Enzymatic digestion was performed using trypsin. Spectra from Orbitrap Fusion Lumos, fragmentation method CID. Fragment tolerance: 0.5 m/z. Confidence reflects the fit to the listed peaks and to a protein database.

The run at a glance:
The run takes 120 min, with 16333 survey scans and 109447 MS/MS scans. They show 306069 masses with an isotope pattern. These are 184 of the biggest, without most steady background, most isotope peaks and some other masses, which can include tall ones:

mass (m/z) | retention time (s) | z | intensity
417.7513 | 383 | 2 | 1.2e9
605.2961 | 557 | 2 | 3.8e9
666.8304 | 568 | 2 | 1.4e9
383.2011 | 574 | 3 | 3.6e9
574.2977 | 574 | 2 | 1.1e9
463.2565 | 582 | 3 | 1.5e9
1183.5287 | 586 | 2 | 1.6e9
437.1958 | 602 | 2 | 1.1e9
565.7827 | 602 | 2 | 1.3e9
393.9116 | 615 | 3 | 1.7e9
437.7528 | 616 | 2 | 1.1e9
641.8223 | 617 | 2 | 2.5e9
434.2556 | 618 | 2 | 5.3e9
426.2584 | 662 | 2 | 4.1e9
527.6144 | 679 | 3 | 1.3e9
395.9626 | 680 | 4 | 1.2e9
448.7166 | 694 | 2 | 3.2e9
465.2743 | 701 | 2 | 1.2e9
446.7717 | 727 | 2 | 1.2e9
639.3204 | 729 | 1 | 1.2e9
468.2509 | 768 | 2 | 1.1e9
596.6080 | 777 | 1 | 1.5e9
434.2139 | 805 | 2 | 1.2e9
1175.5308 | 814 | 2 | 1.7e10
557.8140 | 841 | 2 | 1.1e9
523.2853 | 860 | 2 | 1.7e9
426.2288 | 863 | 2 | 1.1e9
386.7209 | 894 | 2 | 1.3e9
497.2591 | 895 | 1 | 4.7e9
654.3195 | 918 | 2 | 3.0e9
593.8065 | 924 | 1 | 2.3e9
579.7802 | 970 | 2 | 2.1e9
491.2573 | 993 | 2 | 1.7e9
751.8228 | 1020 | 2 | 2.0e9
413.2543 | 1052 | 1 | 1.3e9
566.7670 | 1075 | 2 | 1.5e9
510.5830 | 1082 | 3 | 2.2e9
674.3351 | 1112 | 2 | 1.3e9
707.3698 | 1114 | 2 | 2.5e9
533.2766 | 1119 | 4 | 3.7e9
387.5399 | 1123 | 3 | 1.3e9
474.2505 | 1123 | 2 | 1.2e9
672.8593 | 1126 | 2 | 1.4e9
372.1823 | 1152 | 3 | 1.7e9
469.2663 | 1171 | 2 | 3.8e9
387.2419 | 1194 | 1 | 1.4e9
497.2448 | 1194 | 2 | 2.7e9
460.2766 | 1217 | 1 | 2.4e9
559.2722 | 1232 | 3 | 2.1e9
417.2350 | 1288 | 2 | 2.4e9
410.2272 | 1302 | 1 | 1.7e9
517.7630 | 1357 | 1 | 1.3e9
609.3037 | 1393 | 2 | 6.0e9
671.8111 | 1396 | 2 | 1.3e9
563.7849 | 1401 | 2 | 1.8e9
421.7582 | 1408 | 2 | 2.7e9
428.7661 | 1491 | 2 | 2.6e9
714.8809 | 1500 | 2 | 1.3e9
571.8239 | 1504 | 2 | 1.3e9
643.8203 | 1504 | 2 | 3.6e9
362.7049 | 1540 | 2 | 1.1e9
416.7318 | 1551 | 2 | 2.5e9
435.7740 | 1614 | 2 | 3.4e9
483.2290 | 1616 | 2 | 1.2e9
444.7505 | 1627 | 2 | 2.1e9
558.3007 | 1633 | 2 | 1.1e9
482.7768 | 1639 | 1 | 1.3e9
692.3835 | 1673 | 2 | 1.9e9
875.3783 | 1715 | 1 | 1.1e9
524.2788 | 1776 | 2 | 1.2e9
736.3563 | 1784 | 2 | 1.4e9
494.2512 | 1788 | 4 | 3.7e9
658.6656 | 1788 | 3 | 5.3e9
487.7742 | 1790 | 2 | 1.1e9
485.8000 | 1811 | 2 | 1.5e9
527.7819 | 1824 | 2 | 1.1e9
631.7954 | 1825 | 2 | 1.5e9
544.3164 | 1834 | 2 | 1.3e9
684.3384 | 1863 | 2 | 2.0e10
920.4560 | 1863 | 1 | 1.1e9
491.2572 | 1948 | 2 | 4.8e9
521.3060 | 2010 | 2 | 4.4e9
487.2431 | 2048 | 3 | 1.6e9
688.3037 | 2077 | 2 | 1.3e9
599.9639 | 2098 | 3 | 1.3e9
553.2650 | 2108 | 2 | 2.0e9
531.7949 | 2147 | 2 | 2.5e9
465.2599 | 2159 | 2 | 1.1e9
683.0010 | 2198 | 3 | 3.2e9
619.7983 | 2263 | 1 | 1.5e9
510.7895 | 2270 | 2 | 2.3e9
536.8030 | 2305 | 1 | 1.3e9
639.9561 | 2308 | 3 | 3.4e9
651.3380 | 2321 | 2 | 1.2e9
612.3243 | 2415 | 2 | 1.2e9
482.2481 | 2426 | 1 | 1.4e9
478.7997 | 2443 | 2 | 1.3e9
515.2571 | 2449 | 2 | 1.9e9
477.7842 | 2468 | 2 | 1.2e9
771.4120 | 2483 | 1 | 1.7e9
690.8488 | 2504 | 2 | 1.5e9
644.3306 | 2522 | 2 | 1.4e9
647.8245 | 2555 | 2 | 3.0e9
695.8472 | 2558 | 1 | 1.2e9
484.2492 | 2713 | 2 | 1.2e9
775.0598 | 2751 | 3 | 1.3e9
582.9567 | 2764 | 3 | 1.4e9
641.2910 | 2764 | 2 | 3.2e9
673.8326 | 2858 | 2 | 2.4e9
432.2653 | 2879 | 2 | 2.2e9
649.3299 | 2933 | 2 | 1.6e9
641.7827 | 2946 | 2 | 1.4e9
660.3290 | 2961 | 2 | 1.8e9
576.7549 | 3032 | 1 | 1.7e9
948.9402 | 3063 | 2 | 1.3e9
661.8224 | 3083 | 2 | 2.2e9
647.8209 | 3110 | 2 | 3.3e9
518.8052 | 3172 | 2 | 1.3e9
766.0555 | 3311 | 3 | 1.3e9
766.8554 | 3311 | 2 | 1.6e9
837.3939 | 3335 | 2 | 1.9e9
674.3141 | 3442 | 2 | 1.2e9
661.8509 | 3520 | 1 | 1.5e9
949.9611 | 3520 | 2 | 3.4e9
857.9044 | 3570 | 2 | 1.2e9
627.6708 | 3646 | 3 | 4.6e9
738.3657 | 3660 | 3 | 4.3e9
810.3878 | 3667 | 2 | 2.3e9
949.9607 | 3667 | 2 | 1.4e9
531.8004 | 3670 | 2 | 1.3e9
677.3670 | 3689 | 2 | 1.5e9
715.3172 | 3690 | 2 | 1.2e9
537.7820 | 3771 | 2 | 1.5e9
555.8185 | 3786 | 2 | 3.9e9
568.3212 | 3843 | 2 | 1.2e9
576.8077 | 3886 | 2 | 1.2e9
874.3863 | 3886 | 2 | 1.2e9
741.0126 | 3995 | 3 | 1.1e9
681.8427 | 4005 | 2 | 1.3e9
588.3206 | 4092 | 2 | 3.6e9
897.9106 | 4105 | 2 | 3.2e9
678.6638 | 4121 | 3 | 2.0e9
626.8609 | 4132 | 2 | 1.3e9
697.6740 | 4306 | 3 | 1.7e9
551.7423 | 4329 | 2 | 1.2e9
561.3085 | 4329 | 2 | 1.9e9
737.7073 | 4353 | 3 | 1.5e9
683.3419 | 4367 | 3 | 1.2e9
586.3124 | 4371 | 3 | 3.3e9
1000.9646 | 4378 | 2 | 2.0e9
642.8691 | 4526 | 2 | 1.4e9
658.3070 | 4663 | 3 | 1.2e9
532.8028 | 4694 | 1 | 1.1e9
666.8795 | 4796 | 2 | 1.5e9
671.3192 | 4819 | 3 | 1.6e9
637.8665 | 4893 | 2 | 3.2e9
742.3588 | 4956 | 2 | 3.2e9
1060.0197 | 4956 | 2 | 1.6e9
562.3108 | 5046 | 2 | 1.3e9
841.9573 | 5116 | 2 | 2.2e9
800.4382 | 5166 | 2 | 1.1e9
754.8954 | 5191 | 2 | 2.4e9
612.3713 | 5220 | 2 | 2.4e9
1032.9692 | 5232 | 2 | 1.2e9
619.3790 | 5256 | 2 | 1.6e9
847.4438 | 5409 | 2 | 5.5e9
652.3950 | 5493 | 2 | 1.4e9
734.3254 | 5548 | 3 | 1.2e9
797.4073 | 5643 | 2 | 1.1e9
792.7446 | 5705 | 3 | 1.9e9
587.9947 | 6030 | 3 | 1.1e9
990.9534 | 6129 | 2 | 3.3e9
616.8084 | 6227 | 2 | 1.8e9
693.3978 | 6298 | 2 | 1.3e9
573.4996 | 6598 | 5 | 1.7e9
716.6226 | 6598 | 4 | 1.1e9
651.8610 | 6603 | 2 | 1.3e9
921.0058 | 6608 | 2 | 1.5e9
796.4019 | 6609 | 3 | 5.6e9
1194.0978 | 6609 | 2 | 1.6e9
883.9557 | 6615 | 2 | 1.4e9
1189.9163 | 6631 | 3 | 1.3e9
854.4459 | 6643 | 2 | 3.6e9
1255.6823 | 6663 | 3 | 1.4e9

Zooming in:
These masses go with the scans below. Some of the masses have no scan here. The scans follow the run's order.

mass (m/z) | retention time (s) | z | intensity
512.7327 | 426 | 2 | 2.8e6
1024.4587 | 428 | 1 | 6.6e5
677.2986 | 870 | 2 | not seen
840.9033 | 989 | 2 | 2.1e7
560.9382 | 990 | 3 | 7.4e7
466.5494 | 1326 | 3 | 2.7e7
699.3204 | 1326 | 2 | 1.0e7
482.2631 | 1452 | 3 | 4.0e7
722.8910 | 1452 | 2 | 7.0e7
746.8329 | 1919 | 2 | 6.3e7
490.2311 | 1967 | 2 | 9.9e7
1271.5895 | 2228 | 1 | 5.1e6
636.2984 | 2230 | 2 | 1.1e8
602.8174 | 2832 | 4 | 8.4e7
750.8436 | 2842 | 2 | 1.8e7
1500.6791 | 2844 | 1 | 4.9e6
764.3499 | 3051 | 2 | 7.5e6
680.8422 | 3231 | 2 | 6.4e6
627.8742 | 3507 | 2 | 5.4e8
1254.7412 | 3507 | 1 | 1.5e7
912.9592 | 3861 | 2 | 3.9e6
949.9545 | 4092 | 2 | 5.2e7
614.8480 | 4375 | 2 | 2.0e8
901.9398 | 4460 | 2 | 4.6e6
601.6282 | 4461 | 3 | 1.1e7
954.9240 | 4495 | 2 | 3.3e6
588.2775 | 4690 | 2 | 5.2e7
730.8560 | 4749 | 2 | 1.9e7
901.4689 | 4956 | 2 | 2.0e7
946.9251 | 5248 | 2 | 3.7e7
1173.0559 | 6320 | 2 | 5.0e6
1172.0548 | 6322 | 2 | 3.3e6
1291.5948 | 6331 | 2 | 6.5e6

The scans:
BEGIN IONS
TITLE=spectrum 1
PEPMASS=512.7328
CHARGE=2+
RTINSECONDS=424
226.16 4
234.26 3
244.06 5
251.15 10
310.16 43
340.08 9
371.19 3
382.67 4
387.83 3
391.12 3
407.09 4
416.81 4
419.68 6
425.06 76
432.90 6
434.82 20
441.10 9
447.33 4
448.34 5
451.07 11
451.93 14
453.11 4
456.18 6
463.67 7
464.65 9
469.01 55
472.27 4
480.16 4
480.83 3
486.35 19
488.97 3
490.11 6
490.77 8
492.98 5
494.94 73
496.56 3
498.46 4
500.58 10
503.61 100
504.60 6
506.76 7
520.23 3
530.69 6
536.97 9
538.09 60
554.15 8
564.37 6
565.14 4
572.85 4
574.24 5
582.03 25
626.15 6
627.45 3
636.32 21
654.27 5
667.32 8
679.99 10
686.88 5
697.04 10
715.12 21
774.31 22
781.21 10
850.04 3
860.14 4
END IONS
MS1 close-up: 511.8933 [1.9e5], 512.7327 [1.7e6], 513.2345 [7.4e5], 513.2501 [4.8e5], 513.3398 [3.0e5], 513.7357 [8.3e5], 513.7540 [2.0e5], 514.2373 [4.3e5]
Putative peptide: ENNEIDYK, 0.99
Peak assignments: 244.06 (b(2)); 310.16 (y(2)); 340.08 (b(3)-H2O); 407.09 (y(3)-H2O); 425.06 (y(3)); 469.01 (b(4)-H2O); 503.61 (p-H2O^2); 520.23 (y(4)-H2O); 538.09 (y(4)); 582.03 (b(5)-H2O); 715.12 (b(6)); 781.21 (y(6)); 860.14 (b(7)-H2O)

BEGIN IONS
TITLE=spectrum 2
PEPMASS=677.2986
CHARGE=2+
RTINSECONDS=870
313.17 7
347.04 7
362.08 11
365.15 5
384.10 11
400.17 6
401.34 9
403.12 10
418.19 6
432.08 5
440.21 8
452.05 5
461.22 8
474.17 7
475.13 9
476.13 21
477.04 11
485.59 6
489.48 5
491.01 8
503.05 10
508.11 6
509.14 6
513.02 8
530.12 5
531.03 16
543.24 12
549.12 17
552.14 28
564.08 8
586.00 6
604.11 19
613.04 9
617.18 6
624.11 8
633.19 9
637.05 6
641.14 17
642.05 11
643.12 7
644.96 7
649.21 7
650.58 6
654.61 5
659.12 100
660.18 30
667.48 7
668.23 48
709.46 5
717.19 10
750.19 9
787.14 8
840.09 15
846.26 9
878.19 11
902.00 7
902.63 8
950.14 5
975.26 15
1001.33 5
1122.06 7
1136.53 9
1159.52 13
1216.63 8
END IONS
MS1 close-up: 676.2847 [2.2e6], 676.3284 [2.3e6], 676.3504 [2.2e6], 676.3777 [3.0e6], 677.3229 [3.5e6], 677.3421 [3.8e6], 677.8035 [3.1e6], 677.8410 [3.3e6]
Putative peptide: SYQEELQEDGR, 0.99
Peak assignments: 347.04 (y(3)); 362.08 (b(3)-NH3); 476.13 (y(4)); 491.01 (b(4)-NH3); 508.11 (b(4)); 543.24 (y(9)-H2O^2); 552.14 (y(9)^2); 604.11 (y(5)); 637.05 (b(5)); 668.23 (p-H2O^2); 717.19 (y(6)); 750.19 (b(6)); 846.26 (y(7)); 878.19 (b(7)); 975.26 (y(8))

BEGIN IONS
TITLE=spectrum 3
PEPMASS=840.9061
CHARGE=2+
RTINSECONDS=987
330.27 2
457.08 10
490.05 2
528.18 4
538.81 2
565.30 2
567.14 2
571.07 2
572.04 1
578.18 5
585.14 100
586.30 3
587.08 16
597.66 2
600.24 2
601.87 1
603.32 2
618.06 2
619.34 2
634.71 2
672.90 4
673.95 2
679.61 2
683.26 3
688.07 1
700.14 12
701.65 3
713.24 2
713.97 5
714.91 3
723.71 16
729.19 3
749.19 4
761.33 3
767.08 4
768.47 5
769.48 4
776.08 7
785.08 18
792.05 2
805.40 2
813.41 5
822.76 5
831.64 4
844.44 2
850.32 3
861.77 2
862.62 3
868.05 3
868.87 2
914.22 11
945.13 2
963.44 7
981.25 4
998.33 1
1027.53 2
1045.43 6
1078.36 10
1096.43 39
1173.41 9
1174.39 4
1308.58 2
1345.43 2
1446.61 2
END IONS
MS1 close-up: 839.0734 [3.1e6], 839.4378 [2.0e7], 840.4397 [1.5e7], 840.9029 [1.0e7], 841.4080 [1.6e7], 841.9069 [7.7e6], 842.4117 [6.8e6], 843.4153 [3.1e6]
Putative peptide: AYTGDQMTLDGPQRK, 0.99
Peak assignments: 490.05 (b(5)-H2O); 528.18 (y(4)); 567.14 (y(5)-H2O); 585.14 (y(5)); 586.30 (y(5) isotope); 587.08 (y(10)^2); 618.06 (b(6)-H2O); 683.26 (y(6)-NH3); 700.14 (y(6)); 723.71 (y(13)^2); 749.19 (b(7)-H2O); 767.08 (b(7)); 813.41 (y(7)); 850.32 (b(8)-H2O); 868.05 (b(8)); 914.22 (y(8)); 963.44 (b(9)-H2O); 981.25 (b(9)); 1045.43 (y(9)); 1078.36 (b(10)-H2O); 1096.43 (b(10)); 1173.41 (y(10)); 1174.39 (y(10) isotope)

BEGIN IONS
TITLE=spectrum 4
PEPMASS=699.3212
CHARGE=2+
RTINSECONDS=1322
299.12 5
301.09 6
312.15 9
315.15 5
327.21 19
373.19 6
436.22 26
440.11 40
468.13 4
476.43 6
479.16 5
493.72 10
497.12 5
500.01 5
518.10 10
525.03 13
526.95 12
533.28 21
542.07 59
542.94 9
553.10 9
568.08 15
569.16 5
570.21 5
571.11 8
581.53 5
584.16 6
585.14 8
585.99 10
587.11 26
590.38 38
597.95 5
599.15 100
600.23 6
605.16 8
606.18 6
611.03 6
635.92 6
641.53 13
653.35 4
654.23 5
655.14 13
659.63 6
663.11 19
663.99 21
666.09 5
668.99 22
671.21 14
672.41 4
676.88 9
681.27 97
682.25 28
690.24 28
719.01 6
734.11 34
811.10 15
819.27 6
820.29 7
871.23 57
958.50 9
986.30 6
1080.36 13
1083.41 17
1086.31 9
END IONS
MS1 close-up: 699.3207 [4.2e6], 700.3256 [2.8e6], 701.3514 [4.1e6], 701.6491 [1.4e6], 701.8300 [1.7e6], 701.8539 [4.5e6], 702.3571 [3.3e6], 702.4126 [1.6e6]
Putative peptide: AENPDHFFQHR, 0.99
Peak assignments: 312.15 (y(2)); 436.22 (y(6)^2); 440.11 (y(3)); 493.72 (y(7)^2); 526.95 (b(5)); 542.07 (y(8)^2); 587.11 (y(4)); 599.15 (y(9)^2); 663.99 (b(6)); 690.24 (p-H2O^2); 734.11 (y(5)); 811.10 (b(7)); 871.23 (y(6)); 986.30 (y(7)); 1083.41 (y(8)); 1086.31 (b(9))

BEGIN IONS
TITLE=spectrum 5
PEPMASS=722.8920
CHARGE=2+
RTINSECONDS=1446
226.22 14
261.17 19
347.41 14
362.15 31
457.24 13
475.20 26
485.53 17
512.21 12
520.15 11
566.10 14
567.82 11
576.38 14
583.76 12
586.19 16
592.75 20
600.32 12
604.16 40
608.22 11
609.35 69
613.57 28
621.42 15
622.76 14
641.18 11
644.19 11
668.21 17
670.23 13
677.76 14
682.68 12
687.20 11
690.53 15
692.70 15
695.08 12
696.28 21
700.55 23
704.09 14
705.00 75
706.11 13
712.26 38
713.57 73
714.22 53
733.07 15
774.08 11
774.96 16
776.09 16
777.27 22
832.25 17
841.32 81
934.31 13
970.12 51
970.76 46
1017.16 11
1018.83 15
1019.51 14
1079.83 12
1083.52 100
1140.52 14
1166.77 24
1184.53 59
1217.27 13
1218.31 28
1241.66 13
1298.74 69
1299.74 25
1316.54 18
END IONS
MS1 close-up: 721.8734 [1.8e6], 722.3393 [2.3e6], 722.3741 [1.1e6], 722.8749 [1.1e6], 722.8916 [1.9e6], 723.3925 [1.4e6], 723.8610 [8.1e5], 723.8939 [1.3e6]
Putative peptide: RAGINTVEELTNK, 0.99
Peak assignments: 261.17 (y(2)); 362.15 (y(3)); 457.24 (y(4)-H2O); 475.20 (y(4)); 512.21 (b(5)); 586.19 (y(5)-H2O); 604.16 (y(5)); 609.35 (y(11)^2); 712.26 (b(7)); 713.57 (p-H2O^2); 733.07 (y(6)); 832.25 (y(7)); 841.32 (b(8)); 1083.52 (b(10)); 1184.53 (b(11)); 1298.74 (b(12)); 1299.74 (b(12) isotope)

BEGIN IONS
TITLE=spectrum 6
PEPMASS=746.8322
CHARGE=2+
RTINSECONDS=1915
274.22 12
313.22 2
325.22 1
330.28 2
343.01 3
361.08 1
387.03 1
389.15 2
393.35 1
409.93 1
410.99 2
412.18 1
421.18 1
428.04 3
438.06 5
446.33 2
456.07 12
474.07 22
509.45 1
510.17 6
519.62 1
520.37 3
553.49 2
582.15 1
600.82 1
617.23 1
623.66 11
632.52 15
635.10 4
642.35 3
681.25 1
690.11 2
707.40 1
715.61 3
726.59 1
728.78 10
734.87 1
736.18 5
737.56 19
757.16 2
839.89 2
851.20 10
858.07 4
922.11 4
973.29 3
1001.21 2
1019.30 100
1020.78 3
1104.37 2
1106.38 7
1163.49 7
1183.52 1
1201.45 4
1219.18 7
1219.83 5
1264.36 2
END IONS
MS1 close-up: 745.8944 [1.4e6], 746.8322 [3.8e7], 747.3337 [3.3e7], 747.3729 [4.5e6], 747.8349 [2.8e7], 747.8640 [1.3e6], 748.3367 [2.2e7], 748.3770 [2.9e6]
Putative peptide: LDTGSPADTDMDVR, 0.99
Peak assignments: 274.22 (y(2)); 330.28 (b(3)); 456.07 (b(5)-H2O); 474.07 (b(5)); 510.17 (y(9)^2); 520.37 (y(4)); 623.66 (y(12)-H2O^2); 632.52 (y(12)^2); 635.10 (y(5)); 642.35 (b(7)); 690.11 (y(13)^2); 736.18 (y(6)); 737.56 (p-H2O^2); 757.16 (b(8)); 851.20 (y(7)); 858.07 (b(9)); 922.11 (y(8)); 973.29 (b(10)); 1001.21 (y(9)-H2O); 1019.30 (y(9)); 1104.37 (b(11)); 1106.38 (y(10)); 1163.49 (y(11)); 1201.45 (b(12)-H2O); 1219.18 (b(12))

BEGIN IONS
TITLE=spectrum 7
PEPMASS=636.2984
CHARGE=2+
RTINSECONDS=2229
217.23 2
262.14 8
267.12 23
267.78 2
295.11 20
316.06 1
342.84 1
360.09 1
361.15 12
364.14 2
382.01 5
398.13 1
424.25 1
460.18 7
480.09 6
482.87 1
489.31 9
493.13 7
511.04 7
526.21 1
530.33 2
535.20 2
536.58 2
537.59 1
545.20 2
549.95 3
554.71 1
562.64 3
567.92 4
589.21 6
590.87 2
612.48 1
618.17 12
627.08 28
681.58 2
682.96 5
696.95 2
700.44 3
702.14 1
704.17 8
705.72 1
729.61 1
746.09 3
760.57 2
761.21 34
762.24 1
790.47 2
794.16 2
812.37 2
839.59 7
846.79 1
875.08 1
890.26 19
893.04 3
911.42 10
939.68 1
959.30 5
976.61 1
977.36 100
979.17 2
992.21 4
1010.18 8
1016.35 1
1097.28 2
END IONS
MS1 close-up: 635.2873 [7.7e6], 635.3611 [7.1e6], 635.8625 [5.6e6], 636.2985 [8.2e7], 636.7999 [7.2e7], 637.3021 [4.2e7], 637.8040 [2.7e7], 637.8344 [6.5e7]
Putative peptide: FFSEGDEVVSR, 0.99
Peak assignments: 262.14 (y(2)); 267.12 (a(2)); 295.11 (b(2) or y(5)^2); 361.15 (y(3)); 382.01 (b(3)); 460.18 (y(4)); 480.09 (y(9)-H2O^2); 489.31 (y(9)^2); 493.13 (b(4)-H2O); 511.04 (b(4)); 549.95 (b(5)-H2O); 562.64 (y(10)^2); 567.92 (b(5)); 589.21 (y(5)); 627.08 (p-H2O^2); 682.96 (b(6)); 704.17 (y(6)); 761.21 (y(7)); 762.24 (y(7) isotope); 890.26 (y(8)); 911.42 (b(8)); 959.30 (y(9)-H2O); 977.36 (y(9)); 992.21 (b(9)-H2O); 1010.18 (b(9)); 1097.28 (b(10))

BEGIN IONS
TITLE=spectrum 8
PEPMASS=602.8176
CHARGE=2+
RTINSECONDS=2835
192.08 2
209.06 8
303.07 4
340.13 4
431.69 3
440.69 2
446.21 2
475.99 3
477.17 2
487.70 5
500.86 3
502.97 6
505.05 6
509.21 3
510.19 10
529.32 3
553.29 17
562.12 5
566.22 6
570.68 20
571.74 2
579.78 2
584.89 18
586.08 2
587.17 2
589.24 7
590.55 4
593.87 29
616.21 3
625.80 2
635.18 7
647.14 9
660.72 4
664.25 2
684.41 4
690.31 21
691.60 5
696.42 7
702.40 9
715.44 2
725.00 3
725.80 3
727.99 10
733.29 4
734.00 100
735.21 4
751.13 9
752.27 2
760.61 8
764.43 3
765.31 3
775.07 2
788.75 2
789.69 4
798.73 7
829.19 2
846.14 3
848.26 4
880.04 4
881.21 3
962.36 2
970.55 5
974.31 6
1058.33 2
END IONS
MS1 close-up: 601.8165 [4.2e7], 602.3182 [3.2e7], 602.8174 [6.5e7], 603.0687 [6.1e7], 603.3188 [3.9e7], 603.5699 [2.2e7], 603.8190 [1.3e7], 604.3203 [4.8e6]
Putative peptide: TEQMVLGALDK, 0.75
Peak assignments: 446.21 (y(4)); 589.24 (b(5)); 593.87 (p-H2O^2); 616.21 (y(6)); 702.40 (b(6)); 974.31 (y(9)); 1058.33 (b(10))

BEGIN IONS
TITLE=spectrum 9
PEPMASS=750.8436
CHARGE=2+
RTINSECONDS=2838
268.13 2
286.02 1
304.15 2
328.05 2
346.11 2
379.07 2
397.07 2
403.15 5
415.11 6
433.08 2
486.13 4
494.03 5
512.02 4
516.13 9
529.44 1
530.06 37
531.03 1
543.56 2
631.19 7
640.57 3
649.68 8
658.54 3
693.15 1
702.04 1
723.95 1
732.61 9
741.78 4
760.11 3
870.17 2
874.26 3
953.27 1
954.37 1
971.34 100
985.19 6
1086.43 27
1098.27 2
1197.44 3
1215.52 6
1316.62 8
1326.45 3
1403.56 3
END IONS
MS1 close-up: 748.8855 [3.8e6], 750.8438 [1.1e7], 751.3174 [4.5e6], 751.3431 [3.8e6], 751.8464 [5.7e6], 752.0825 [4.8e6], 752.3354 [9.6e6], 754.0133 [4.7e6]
Putative peptide: PSTEDPNEDIVER, 0.99
Peak assignments: 268.13 (b(3)-H2O); 397.07 (b(4)-H2O); 403.15 (y(3)); 415.11 (b(4)); 486.13 (y(8)^2); 512.02 (b(5)-H2O); 516.13 (y(4)); 530.06 (b(5)); 531.03 (b(5) isotope); 631.19 (y(5)); 649.68 (y(11)-H2O^2); 741.78 (p-H2O^2); 870.17 (b(8)); 874.26 (y(7)); 954.37 (y(8)-NH3); 971.34 (y(8)); 985.19 (b(9)); 1086.43 (y(9)); 1098.27 (b(10)); 1215.52 (y(10)); 1316.62 (y(11)); 1326.45 (b(12)); 1403.56 (y(12))

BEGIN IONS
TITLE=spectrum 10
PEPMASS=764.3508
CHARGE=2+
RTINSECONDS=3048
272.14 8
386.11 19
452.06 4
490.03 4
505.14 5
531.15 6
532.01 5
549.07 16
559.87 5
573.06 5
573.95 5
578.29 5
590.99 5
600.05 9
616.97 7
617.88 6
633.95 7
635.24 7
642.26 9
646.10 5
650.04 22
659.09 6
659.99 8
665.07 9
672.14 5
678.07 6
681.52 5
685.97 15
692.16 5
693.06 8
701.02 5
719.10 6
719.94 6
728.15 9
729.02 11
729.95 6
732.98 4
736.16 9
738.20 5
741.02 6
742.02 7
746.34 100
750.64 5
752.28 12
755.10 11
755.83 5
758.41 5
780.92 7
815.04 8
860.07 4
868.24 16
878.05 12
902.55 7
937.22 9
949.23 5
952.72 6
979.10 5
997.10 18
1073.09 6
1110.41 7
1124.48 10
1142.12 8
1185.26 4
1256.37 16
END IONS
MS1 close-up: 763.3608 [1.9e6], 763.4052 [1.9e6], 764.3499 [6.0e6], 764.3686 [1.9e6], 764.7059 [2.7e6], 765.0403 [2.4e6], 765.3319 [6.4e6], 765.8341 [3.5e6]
Putative peptide: ATNMLESMTYNPR, 0.99
Peak assignments: 386.11 (y(3)); 549.07 (y(4)); 650.04 (y(5)); 659.99 (b(6)); 678.07 (y(11)^2); 719.10 (a(7)); 729.02 (b(7)-H2O); 755.10 (p-H2O^2); 860.07 (b(8)-H2O); 868.24 (y(7)); 878.05 (b(8)); 997.10 (y(8)); 1110.41 (y(9)); 1142.12 (b(10)); 1256.37 (b(11))

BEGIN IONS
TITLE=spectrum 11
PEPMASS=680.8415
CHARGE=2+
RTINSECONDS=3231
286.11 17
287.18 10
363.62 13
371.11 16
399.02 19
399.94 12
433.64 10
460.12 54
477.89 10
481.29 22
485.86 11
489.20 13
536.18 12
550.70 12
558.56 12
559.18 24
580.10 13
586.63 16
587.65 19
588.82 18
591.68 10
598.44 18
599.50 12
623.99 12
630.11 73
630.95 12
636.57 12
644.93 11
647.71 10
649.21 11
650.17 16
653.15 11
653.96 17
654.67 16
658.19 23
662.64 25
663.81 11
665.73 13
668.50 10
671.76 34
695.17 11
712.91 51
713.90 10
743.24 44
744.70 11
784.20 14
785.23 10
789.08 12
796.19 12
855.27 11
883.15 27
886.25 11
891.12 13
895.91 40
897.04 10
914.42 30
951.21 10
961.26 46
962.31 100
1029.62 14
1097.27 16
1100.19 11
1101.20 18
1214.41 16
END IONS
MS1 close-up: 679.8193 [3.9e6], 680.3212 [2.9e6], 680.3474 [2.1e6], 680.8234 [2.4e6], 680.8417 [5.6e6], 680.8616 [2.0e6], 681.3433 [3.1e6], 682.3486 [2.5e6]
Putative peptide: EMADGNLAVDVVK, 0.98
Peak assignments: 460.12 (y(4)); 550.70 (y(11)^2); 559.18 (y(5)); 630.11 (y(6)); 630.95 (y(6) isotope); 671.76 (p-H2O^2); 743.24 (y(7)); 784.20 (b(8)-H2O); 914.42 (y(9)); 1097.27 (b(11)-H2O); 1214.41 (b(12))

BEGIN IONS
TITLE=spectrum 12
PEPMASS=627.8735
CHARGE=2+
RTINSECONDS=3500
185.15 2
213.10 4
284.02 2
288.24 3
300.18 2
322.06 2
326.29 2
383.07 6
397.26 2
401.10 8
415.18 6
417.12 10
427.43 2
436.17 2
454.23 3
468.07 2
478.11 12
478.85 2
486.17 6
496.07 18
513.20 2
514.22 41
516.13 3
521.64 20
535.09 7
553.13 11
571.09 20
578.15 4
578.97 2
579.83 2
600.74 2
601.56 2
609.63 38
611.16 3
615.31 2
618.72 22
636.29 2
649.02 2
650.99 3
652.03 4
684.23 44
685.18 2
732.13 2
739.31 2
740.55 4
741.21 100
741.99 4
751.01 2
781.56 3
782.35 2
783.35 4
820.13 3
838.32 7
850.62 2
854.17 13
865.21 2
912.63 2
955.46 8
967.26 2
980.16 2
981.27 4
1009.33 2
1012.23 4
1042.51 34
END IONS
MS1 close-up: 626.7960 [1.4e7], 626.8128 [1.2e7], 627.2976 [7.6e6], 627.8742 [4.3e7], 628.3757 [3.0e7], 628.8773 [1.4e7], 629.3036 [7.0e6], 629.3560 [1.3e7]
Putative peptide: IVSTLGPAVEIR, 0.99
Peak assignments: 213.10 (b(2)); 288.24 (y(2)); 383.07 (b(4)-H2O); 401.10 (b(4)); 417.12 (y(3)); 478.11 (y(9)^2); 486.17 (a(5)); 496.07 (b(5)-H2O); 514.22 (b(5)); 516.13 (y(4)); 521.64 (y(10)^2); 553.13 (b(6)-H2O); 571.09 (b(6)); 618.72 (p-H2O^2); 684.23 (y(6)); 685.18 (y(6) isotope); 741.21 (y(7)); 838.32 (b(9)); 854.17 (y(8)); 955.46 (y(9)); 967.26 (b(10)); 1042.51 (y(10))

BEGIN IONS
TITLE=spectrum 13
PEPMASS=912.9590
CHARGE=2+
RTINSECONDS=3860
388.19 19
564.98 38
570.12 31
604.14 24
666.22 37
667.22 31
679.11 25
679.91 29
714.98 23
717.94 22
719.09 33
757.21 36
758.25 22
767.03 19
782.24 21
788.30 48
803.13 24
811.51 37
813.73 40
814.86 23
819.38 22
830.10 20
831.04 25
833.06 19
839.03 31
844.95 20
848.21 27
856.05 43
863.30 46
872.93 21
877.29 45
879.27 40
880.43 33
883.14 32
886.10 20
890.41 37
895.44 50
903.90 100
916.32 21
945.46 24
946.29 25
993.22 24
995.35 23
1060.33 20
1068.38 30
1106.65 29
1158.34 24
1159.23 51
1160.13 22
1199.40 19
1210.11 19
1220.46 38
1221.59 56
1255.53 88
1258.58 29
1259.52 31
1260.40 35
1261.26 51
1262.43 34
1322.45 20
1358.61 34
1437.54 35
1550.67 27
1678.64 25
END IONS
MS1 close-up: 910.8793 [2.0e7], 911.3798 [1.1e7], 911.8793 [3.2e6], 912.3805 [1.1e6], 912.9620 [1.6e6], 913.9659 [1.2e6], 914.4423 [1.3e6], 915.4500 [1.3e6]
Putative peptide: FTFAHNNLNVYDLQK at M+1, 0.80 / FTFAHN[+0.9840]NLNVYDLQK, 0.15
Peak assignments, taking the likeliest candidate: 388.19 (y(3)); 604.14 (b(5)); 666.22 (y(5)); 679.11 (y(11)^2); 714.98 (y(12)^2); 788.30 (y(13)^2); 839.03 (y(14)^2); 879.27 (y(7)); 945.46 (b(8)); 1106.65 (y(9)); 1158.34 (b(10)); 1220.46 (y(10))

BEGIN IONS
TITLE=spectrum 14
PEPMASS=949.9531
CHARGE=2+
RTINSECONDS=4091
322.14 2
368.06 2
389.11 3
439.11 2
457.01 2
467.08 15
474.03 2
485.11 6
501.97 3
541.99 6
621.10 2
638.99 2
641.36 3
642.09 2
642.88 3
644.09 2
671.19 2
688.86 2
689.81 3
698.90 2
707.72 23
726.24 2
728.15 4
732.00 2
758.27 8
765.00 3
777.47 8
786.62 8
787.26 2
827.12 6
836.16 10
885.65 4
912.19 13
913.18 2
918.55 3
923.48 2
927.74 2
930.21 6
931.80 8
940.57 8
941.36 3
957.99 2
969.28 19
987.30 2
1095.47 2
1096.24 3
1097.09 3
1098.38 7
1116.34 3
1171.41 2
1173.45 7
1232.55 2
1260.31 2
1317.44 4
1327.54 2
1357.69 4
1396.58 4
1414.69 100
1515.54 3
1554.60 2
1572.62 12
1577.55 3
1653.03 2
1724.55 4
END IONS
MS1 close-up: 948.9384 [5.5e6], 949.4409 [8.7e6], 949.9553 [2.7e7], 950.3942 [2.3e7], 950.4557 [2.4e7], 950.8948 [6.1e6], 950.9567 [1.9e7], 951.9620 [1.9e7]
Putative peptide: AGVVGTPGSGFGPSGEGYFR, 0.99
Peak assignments: 322.14 (y(2)); 467.08 (b(6)-H2O or y(3)-H2O); 541.99 (y(4)); 621.10 (b(8)-H2O); 671.19 (y(5)); 707.72 (y(14)^2); 726.24 (b(9)); 728.15 (y(6)); 758.27 (y(15)^2); 786.62 (y(16)^2); 836.16 (y(17)^2); 912.19 (y(8)); 913.18 (y(8) isotope); 930.21 (b(11)); 940.57 (p-H2O^2); 969.28 (y(9)); 987.30 (b(12)); 1098.38 (y(10)-H2O); 1116.34 (y(10)); 1171.41 (b(14)); 1173.45 (y(11)); 1260.31 (y(12)); 1317.44 (y(13)); 1357.69 (b(16)); 1414.69 (y(14)); 1515.54 (y(15)); 1554.60 (y(16)-H2O); 1572.62 (y(16)); 1577.55 (b(18)); 1724.55 (b(19))

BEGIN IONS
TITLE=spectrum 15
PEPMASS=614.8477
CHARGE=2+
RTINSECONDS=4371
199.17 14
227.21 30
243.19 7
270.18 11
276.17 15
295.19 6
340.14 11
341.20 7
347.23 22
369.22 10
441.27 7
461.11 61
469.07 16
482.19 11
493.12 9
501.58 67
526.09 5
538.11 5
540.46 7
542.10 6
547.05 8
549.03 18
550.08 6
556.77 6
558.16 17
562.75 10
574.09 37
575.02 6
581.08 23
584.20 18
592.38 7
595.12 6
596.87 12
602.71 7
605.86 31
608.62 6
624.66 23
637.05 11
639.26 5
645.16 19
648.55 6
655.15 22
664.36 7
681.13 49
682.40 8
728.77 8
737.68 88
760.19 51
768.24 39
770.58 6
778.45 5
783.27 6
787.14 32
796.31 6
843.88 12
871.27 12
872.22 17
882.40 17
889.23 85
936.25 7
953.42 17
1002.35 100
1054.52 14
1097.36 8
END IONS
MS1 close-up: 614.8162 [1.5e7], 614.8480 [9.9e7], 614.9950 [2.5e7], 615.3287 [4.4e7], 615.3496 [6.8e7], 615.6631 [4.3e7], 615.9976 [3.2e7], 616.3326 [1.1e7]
Putative peptide: LLIEDALNATR, 0.99
Peak assignments: 199.17 (a(2)); 227.21 (b(2)); 276.17 (y(2)); 340.14 (b(3)); 347.23 (y(3)); 441.27 (a(4)); 461.11 (y(4)); 469.07 (b(4)); 501.58 (y(9)^2); 558.16 (y(10)^2); 574.09 (y(5)); 575.02 (y(5) isotope); 584.20 (b(5)); 605.86 (p-H2O^2); 637.05 (b(6)-H2O); 645.16 (y(6)); 655.15 (b(6)); 760.19 (y(7)); 768.24 (b(7)); 871.27 (y(8)-H2O); 872.22 (y(8)-NH3); 882.40 (b(8)); 889.23 (y(8)); 936.25 (b(9)-NH3); 953.42 (b(9)); 1002.35 (y(9)); 1054.52 (b(10)); 1097.36 (y(10)-H2O)

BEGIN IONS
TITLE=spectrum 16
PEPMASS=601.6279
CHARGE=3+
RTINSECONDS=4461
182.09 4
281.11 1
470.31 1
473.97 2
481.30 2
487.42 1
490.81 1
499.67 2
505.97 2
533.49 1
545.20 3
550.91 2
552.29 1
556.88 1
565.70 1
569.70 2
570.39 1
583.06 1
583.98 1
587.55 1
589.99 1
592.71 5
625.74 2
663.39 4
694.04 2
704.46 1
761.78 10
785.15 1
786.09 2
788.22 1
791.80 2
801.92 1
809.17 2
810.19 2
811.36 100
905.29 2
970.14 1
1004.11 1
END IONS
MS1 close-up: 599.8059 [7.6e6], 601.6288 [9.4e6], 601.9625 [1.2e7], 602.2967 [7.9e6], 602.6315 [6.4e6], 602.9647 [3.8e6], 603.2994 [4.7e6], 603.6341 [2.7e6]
Putative peptide: AIASHALSIFGDHSDVY, 0.99
Peak assignments: 182.09 (y(1)); 592.71 (b(12)^2); 761.78 (b(15)^2); 810.19 (y(15)^2); 811.36 (b(16)^2)

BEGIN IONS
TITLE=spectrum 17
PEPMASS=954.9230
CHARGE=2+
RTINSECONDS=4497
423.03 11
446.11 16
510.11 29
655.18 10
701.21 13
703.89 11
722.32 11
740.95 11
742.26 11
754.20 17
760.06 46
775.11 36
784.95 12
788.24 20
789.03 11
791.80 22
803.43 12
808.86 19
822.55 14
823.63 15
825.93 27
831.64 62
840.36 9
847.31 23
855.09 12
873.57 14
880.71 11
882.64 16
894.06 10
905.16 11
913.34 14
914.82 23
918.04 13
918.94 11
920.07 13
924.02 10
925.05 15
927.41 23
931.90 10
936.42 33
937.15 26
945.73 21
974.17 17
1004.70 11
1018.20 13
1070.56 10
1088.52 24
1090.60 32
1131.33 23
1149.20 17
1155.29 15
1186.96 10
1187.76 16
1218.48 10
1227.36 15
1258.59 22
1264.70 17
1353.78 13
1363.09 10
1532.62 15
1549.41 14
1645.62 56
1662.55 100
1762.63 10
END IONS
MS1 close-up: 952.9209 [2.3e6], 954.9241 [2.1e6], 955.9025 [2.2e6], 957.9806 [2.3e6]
Putative peptide: DTMATMAVNTLSYSEM[+15.9949]K, 0.99
Peak assignments: 423.03 (y(3)); 510.11 (y(4)); 655.18 (y(5)-H2O); 722.32 (b(7)); 760.06 (y(6)); 945.73 (p-H2O^2); 974.17 (y(8)); 1018.20 (b(10)-H2O); 1088.52 (y(9)); 1131.33 (b(11)-H2O); 1149.20 (b(11)); 1218.48 (b(12)-H2O); 1258.59 (y(11)); 1762.63 (b(16))

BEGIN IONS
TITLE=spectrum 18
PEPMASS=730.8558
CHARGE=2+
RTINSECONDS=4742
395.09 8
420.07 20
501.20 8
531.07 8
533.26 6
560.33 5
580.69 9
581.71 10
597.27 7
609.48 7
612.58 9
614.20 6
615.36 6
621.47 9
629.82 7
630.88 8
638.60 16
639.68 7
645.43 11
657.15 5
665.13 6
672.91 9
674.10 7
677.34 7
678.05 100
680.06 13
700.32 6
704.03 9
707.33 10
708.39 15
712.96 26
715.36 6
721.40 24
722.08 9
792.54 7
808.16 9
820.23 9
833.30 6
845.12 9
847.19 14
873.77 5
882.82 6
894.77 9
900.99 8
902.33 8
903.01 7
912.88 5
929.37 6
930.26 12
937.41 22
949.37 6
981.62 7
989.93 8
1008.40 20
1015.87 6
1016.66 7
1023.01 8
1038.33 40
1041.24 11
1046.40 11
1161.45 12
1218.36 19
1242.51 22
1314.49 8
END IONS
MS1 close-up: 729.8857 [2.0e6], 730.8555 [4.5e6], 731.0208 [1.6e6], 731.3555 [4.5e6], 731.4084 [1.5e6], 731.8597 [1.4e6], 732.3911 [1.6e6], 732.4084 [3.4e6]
Putative peptide: FAGFTEQFLSADK, 0.99
Peak assignments: 395.09 (a(4)); 420.07 (y(4)); 533.26 (y(5)); 657.15 (y(12)^2); 680.06 (y(6)); 808.16 (y(7)); 937.41 (y(8)); 1038.33 (y(9)); 1041.24 (b(9)); 1242.51 (y(11)); 1314.49 (b(12))

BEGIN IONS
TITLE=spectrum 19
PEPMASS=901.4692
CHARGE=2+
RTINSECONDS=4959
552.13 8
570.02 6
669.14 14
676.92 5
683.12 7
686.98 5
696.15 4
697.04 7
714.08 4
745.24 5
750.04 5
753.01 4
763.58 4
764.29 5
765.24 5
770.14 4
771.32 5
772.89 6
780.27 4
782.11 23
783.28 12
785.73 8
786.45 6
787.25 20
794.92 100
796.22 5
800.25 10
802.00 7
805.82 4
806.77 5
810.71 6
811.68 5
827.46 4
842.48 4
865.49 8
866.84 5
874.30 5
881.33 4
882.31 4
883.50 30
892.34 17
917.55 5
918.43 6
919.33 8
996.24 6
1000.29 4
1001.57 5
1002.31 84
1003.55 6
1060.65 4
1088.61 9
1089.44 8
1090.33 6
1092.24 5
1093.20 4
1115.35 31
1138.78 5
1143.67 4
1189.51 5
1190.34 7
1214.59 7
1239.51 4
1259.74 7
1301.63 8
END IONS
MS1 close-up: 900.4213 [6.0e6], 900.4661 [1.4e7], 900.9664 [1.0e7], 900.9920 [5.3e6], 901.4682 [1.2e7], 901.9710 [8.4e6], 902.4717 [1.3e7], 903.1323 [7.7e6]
Putative peptide: unassigned

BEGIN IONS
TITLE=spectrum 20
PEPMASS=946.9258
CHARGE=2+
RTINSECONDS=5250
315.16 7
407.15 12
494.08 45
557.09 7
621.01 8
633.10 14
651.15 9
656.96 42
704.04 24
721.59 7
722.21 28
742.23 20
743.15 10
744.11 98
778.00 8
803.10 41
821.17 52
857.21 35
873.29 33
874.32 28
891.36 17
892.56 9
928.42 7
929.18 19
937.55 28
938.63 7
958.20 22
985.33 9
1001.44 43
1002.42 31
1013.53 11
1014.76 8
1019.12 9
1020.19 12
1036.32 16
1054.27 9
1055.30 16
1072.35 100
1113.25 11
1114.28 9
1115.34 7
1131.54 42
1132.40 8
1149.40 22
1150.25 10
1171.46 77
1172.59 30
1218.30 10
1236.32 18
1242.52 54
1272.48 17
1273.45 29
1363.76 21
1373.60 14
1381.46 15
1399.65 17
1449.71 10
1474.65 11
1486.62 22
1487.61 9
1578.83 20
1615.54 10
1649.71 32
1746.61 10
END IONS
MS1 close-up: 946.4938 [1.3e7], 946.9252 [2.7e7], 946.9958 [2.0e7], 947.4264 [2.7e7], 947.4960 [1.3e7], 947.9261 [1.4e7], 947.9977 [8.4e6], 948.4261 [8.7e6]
Compared with scan 17, the neutral mass is about 15.99 Da lighter. The peaks in common include that scan's b(7) and b(11). Shifted by that mass: scan 17's b(16) to 1746.61, y(3) to 407.15, y(4) to 494.08, y(6) to 744.11, y(8) to 958.20.
Putative peptide: DTMATMAVNTLSYSEMK, 0.99
Peak assignments: 407.15 (y(3)); 494.08 (y(4)); 633.10 (b(6)-H2O); 651.15 (b(6)); 656.96 (y(5)); 704.04 (b(7)-H2O); 722.21 (b(7)); 744.11 (y(6)); 803.10 (b(8)-H2O); 821.17 (b(8)); 857.21 (y(7)); 958.20 (y(8)); 1036.32 (b(10)); 1054.27 (y(9)-H2O); 1055.30 (y(9)-NH3); 1072.35 (y(9)); 1149.40 (b(11)); 1150.25 (b(11) isotope); 1171.46 (y(10)); 1172.59 (y(10) isotope); 1218.30 (b(12)-H2O); 1236.32 (b(12)); 1242.52 (y(11)); 1373.60 (y(12)); 1381.46 (b(13)-H2O); 1399.65 (b(13)); 1474.65 (y(13)); 1486.62 (b(14)); 1487.61 (b(14) isotope); 1615.54 (b(15)); 1746.61 (b(16))

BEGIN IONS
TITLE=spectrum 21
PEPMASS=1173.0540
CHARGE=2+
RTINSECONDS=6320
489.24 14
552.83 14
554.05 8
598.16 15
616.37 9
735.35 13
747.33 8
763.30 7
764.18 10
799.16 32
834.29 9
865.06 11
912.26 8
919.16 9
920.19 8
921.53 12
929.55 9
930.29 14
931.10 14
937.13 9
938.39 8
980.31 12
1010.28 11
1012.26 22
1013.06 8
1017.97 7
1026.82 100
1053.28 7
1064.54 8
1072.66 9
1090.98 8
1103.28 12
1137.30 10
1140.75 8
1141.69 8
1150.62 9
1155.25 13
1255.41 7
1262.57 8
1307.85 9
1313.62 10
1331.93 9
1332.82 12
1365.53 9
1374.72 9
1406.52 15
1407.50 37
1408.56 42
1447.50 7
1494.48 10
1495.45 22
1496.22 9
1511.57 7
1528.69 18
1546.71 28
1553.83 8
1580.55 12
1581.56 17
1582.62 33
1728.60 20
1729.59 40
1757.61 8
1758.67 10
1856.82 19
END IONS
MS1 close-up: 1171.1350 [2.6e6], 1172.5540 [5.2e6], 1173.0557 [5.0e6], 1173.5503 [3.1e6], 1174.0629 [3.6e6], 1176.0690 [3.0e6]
Putative peptide: EYPLLFSSPEEADQAIN[+0.9840]EYK at M+1, 0.40 / EYPLLFSSPEEADQ[+0.9840]AINEYK at M+1, 0.15
Peak assignments, taking the likeliest candidate: 598.16 (b(5)-H2O); 616.37 (b(5)); 735.35 (a(6)); 763.30 (b(6)); 865.06 (y(15)^2); 912.26 (y(16)-H2O^2); 919.16 (b(8)-H2O); 921.53 (y(16)^2); 937.13 (b(8)); 1026.82 (y(18)^2); 1407.50 (y(12)); 1494.48 (y(13)); 1581.56 (y(14)); 1728.60 (y(15))

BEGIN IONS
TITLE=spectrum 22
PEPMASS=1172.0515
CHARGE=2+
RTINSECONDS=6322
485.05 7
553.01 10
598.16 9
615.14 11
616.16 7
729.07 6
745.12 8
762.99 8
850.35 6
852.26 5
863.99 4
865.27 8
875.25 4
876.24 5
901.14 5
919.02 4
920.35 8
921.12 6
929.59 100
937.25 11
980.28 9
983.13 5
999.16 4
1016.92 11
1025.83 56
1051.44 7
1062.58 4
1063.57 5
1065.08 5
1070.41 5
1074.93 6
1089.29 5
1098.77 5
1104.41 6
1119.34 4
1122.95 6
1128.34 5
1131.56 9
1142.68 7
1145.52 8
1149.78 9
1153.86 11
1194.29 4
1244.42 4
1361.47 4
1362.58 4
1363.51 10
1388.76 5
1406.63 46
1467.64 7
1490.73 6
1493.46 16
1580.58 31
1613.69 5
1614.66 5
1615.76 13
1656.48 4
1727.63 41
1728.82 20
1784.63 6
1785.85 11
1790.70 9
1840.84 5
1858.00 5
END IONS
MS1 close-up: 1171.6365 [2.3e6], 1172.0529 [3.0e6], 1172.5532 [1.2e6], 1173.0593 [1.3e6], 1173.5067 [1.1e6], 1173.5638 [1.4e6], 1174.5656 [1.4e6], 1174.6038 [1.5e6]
Putative peptide: EYPLLFSSPEEADQAINEYK, 0.99
Peak assignments: 485.05 (b(4)-H2O); 553.01 (y(4)); 598.16 (b(5)-H2O); 616.16 (b(5)); 745.12 (b(6)-H2O); 850.35 (b(7)); 865.27 (y(7)); 937.25 (b(8)); 980.28 (y(8)); 1016.92 (y(18)-H2O^2); 1025.83 (y(18)^2); 1051.44 (y(9)); 1145.52 (b(10)-H2O); 1363.51 (b(12)); 1406.63 (y(12)); 1493.46 (y(13)); 1580.58 (y(14)); 1727.63 (y(15)); 1728.82 (y(15) isotope); 1790.70 (b(16)); 1840.84 (y(16))

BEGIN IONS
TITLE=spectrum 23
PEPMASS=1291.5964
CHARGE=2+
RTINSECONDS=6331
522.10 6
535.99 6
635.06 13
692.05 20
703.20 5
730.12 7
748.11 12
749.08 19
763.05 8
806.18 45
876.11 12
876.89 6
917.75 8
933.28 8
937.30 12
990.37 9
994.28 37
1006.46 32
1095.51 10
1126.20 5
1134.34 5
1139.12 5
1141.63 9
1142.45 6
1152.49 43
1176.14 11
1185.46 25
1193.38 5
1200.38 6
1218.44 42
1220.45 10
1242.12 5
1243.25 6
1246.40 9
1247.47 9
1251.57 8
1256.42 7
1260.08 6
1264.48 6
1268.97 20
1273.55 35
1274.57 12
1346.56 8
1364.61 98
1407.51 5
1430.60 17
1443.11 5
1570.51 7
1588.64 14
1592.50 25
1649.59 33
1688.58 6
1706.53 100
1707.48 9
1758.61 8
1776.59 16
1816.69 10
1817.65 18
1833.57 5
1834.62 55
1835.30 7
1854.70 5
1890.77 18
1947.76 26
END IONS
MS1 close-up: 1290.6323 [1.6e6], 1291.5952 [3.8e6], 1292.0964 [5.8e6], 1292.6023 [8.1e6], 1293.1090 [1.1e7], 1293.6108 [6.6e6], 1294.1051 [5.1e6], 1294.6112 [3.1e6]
Putative peptide: VISGFMIQGGC[+125.0477]PDGTGMGGPGYSIR, 0.99
Peak assignments: 635.06 (b(6)); 692.05 (y(6)); 730.12 (b(7)-H2O); 748.11 (b(7)); 749.08 (y(7)); 806.18 (y(8)); 876.11 (b(8)); 917.75 (y(18)^2); 933.28 (b(9)); 937.30 (y(9)); 990.37 (b(10)); 994.28 (y(10)); 1095.51 (y(11)); 1134.34 (y(12)-H2O); 1152.49 (y(12)); 1185.46 (y(23)^2); 1200.38 (b(11)-H2O); 1218.44 (b(11)); 1242.12 (y(24)^2); 1346.56 (y(14)-H2O); 1364.61 (y(14)); 1430.60 (b(13)); 1570.51 (b(15)-H2O); 1588.64 (b(15)); 1592.50 (y(15)); 1649.59 (y(16)); 1688.58 (y(17)-H2O); 1706.53 (y(17)); 1707.48 (y(17) isotope); 1758.61 (b(17)-H2O); 1776.59 (b(17)); 1816.69 (b(18)-NH3 or y(18)-H2O); 1817.65 (y(18)-NH3); 1833.57 (b(18)); 1834.62 (y(18)); 1890.77 (b(19)); 1947.76 (y(19))

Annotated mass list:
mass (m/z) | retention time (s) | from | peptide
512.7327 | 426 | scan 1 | ENNEIDYK
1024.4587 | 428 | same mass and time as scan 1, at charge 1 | ENNEIDYK
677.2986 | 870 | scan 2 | SYQEELQEDGR
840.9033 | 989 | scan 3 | AYTGDQMTLDGPQRK
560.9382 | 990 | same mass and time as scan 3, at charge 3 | AYTGDQMTLDGPQRK
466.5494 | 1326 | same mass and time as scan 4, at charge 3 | AENPDHFFQHR
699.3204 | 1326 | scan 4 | AENPDHFFQHR
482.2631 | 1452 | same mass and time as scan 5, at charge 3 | RAGINTVEELTNK
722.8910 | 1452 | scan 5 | RAGINTVEELTNK
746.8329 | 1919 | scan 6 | LDTGSPADTDMDVR
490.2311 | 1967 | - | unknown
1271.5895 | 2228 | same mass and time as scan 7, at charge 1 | FFSEGDEVVSR
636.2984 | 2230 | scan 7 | FFSEGDEVVSR
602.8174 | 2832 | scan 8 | TEQMVLGALDK (uncertain)
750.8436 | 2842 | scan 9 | PSTEDPNEDIVER
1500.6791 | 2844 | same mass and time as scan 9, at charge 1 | PSTEDPNEDIVER
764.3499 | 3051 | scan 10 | ATNMLESMTYNPR
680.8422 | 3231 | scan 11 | EMADGNLAVDVVK
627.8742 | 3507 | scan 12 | IVSTLGPAVEIR
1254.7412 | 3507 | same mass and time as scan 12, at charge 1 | IVSTLGPAVEIR
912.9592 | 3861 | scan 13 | FTFAHNNLNVYDLQK at M+1 (uncertain)
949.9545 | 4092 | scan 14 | AGVVGTPGSGFGPSGEGYFR
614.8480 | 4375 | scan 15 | LLIEDALNATR
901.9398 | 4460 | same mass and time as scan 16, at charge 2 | AIASHALSIFGDHSDVY
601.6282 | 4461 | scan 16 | AIASHALSIFGDHSDVY
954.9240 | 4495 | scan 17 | DTMATMAVNTLSYSEM[+15.9949]K
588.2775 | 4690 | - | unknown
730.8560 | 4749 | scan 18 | FAGFTEQFLSADK
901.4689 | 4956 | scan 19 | unknown
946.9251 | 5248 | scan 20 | DTMATMAVNTLSYSEMK
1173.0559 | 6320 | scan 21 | EYPLLFSSPEEADQAIN[+0.9840]EYK at M+1 (only a guess)
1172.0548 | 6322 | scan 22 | EYPLLFSSPEEADQAINEYK
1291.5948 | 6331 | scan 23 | VISGFMIQGGC[+125.0477]PDGTGMGGPGYSIR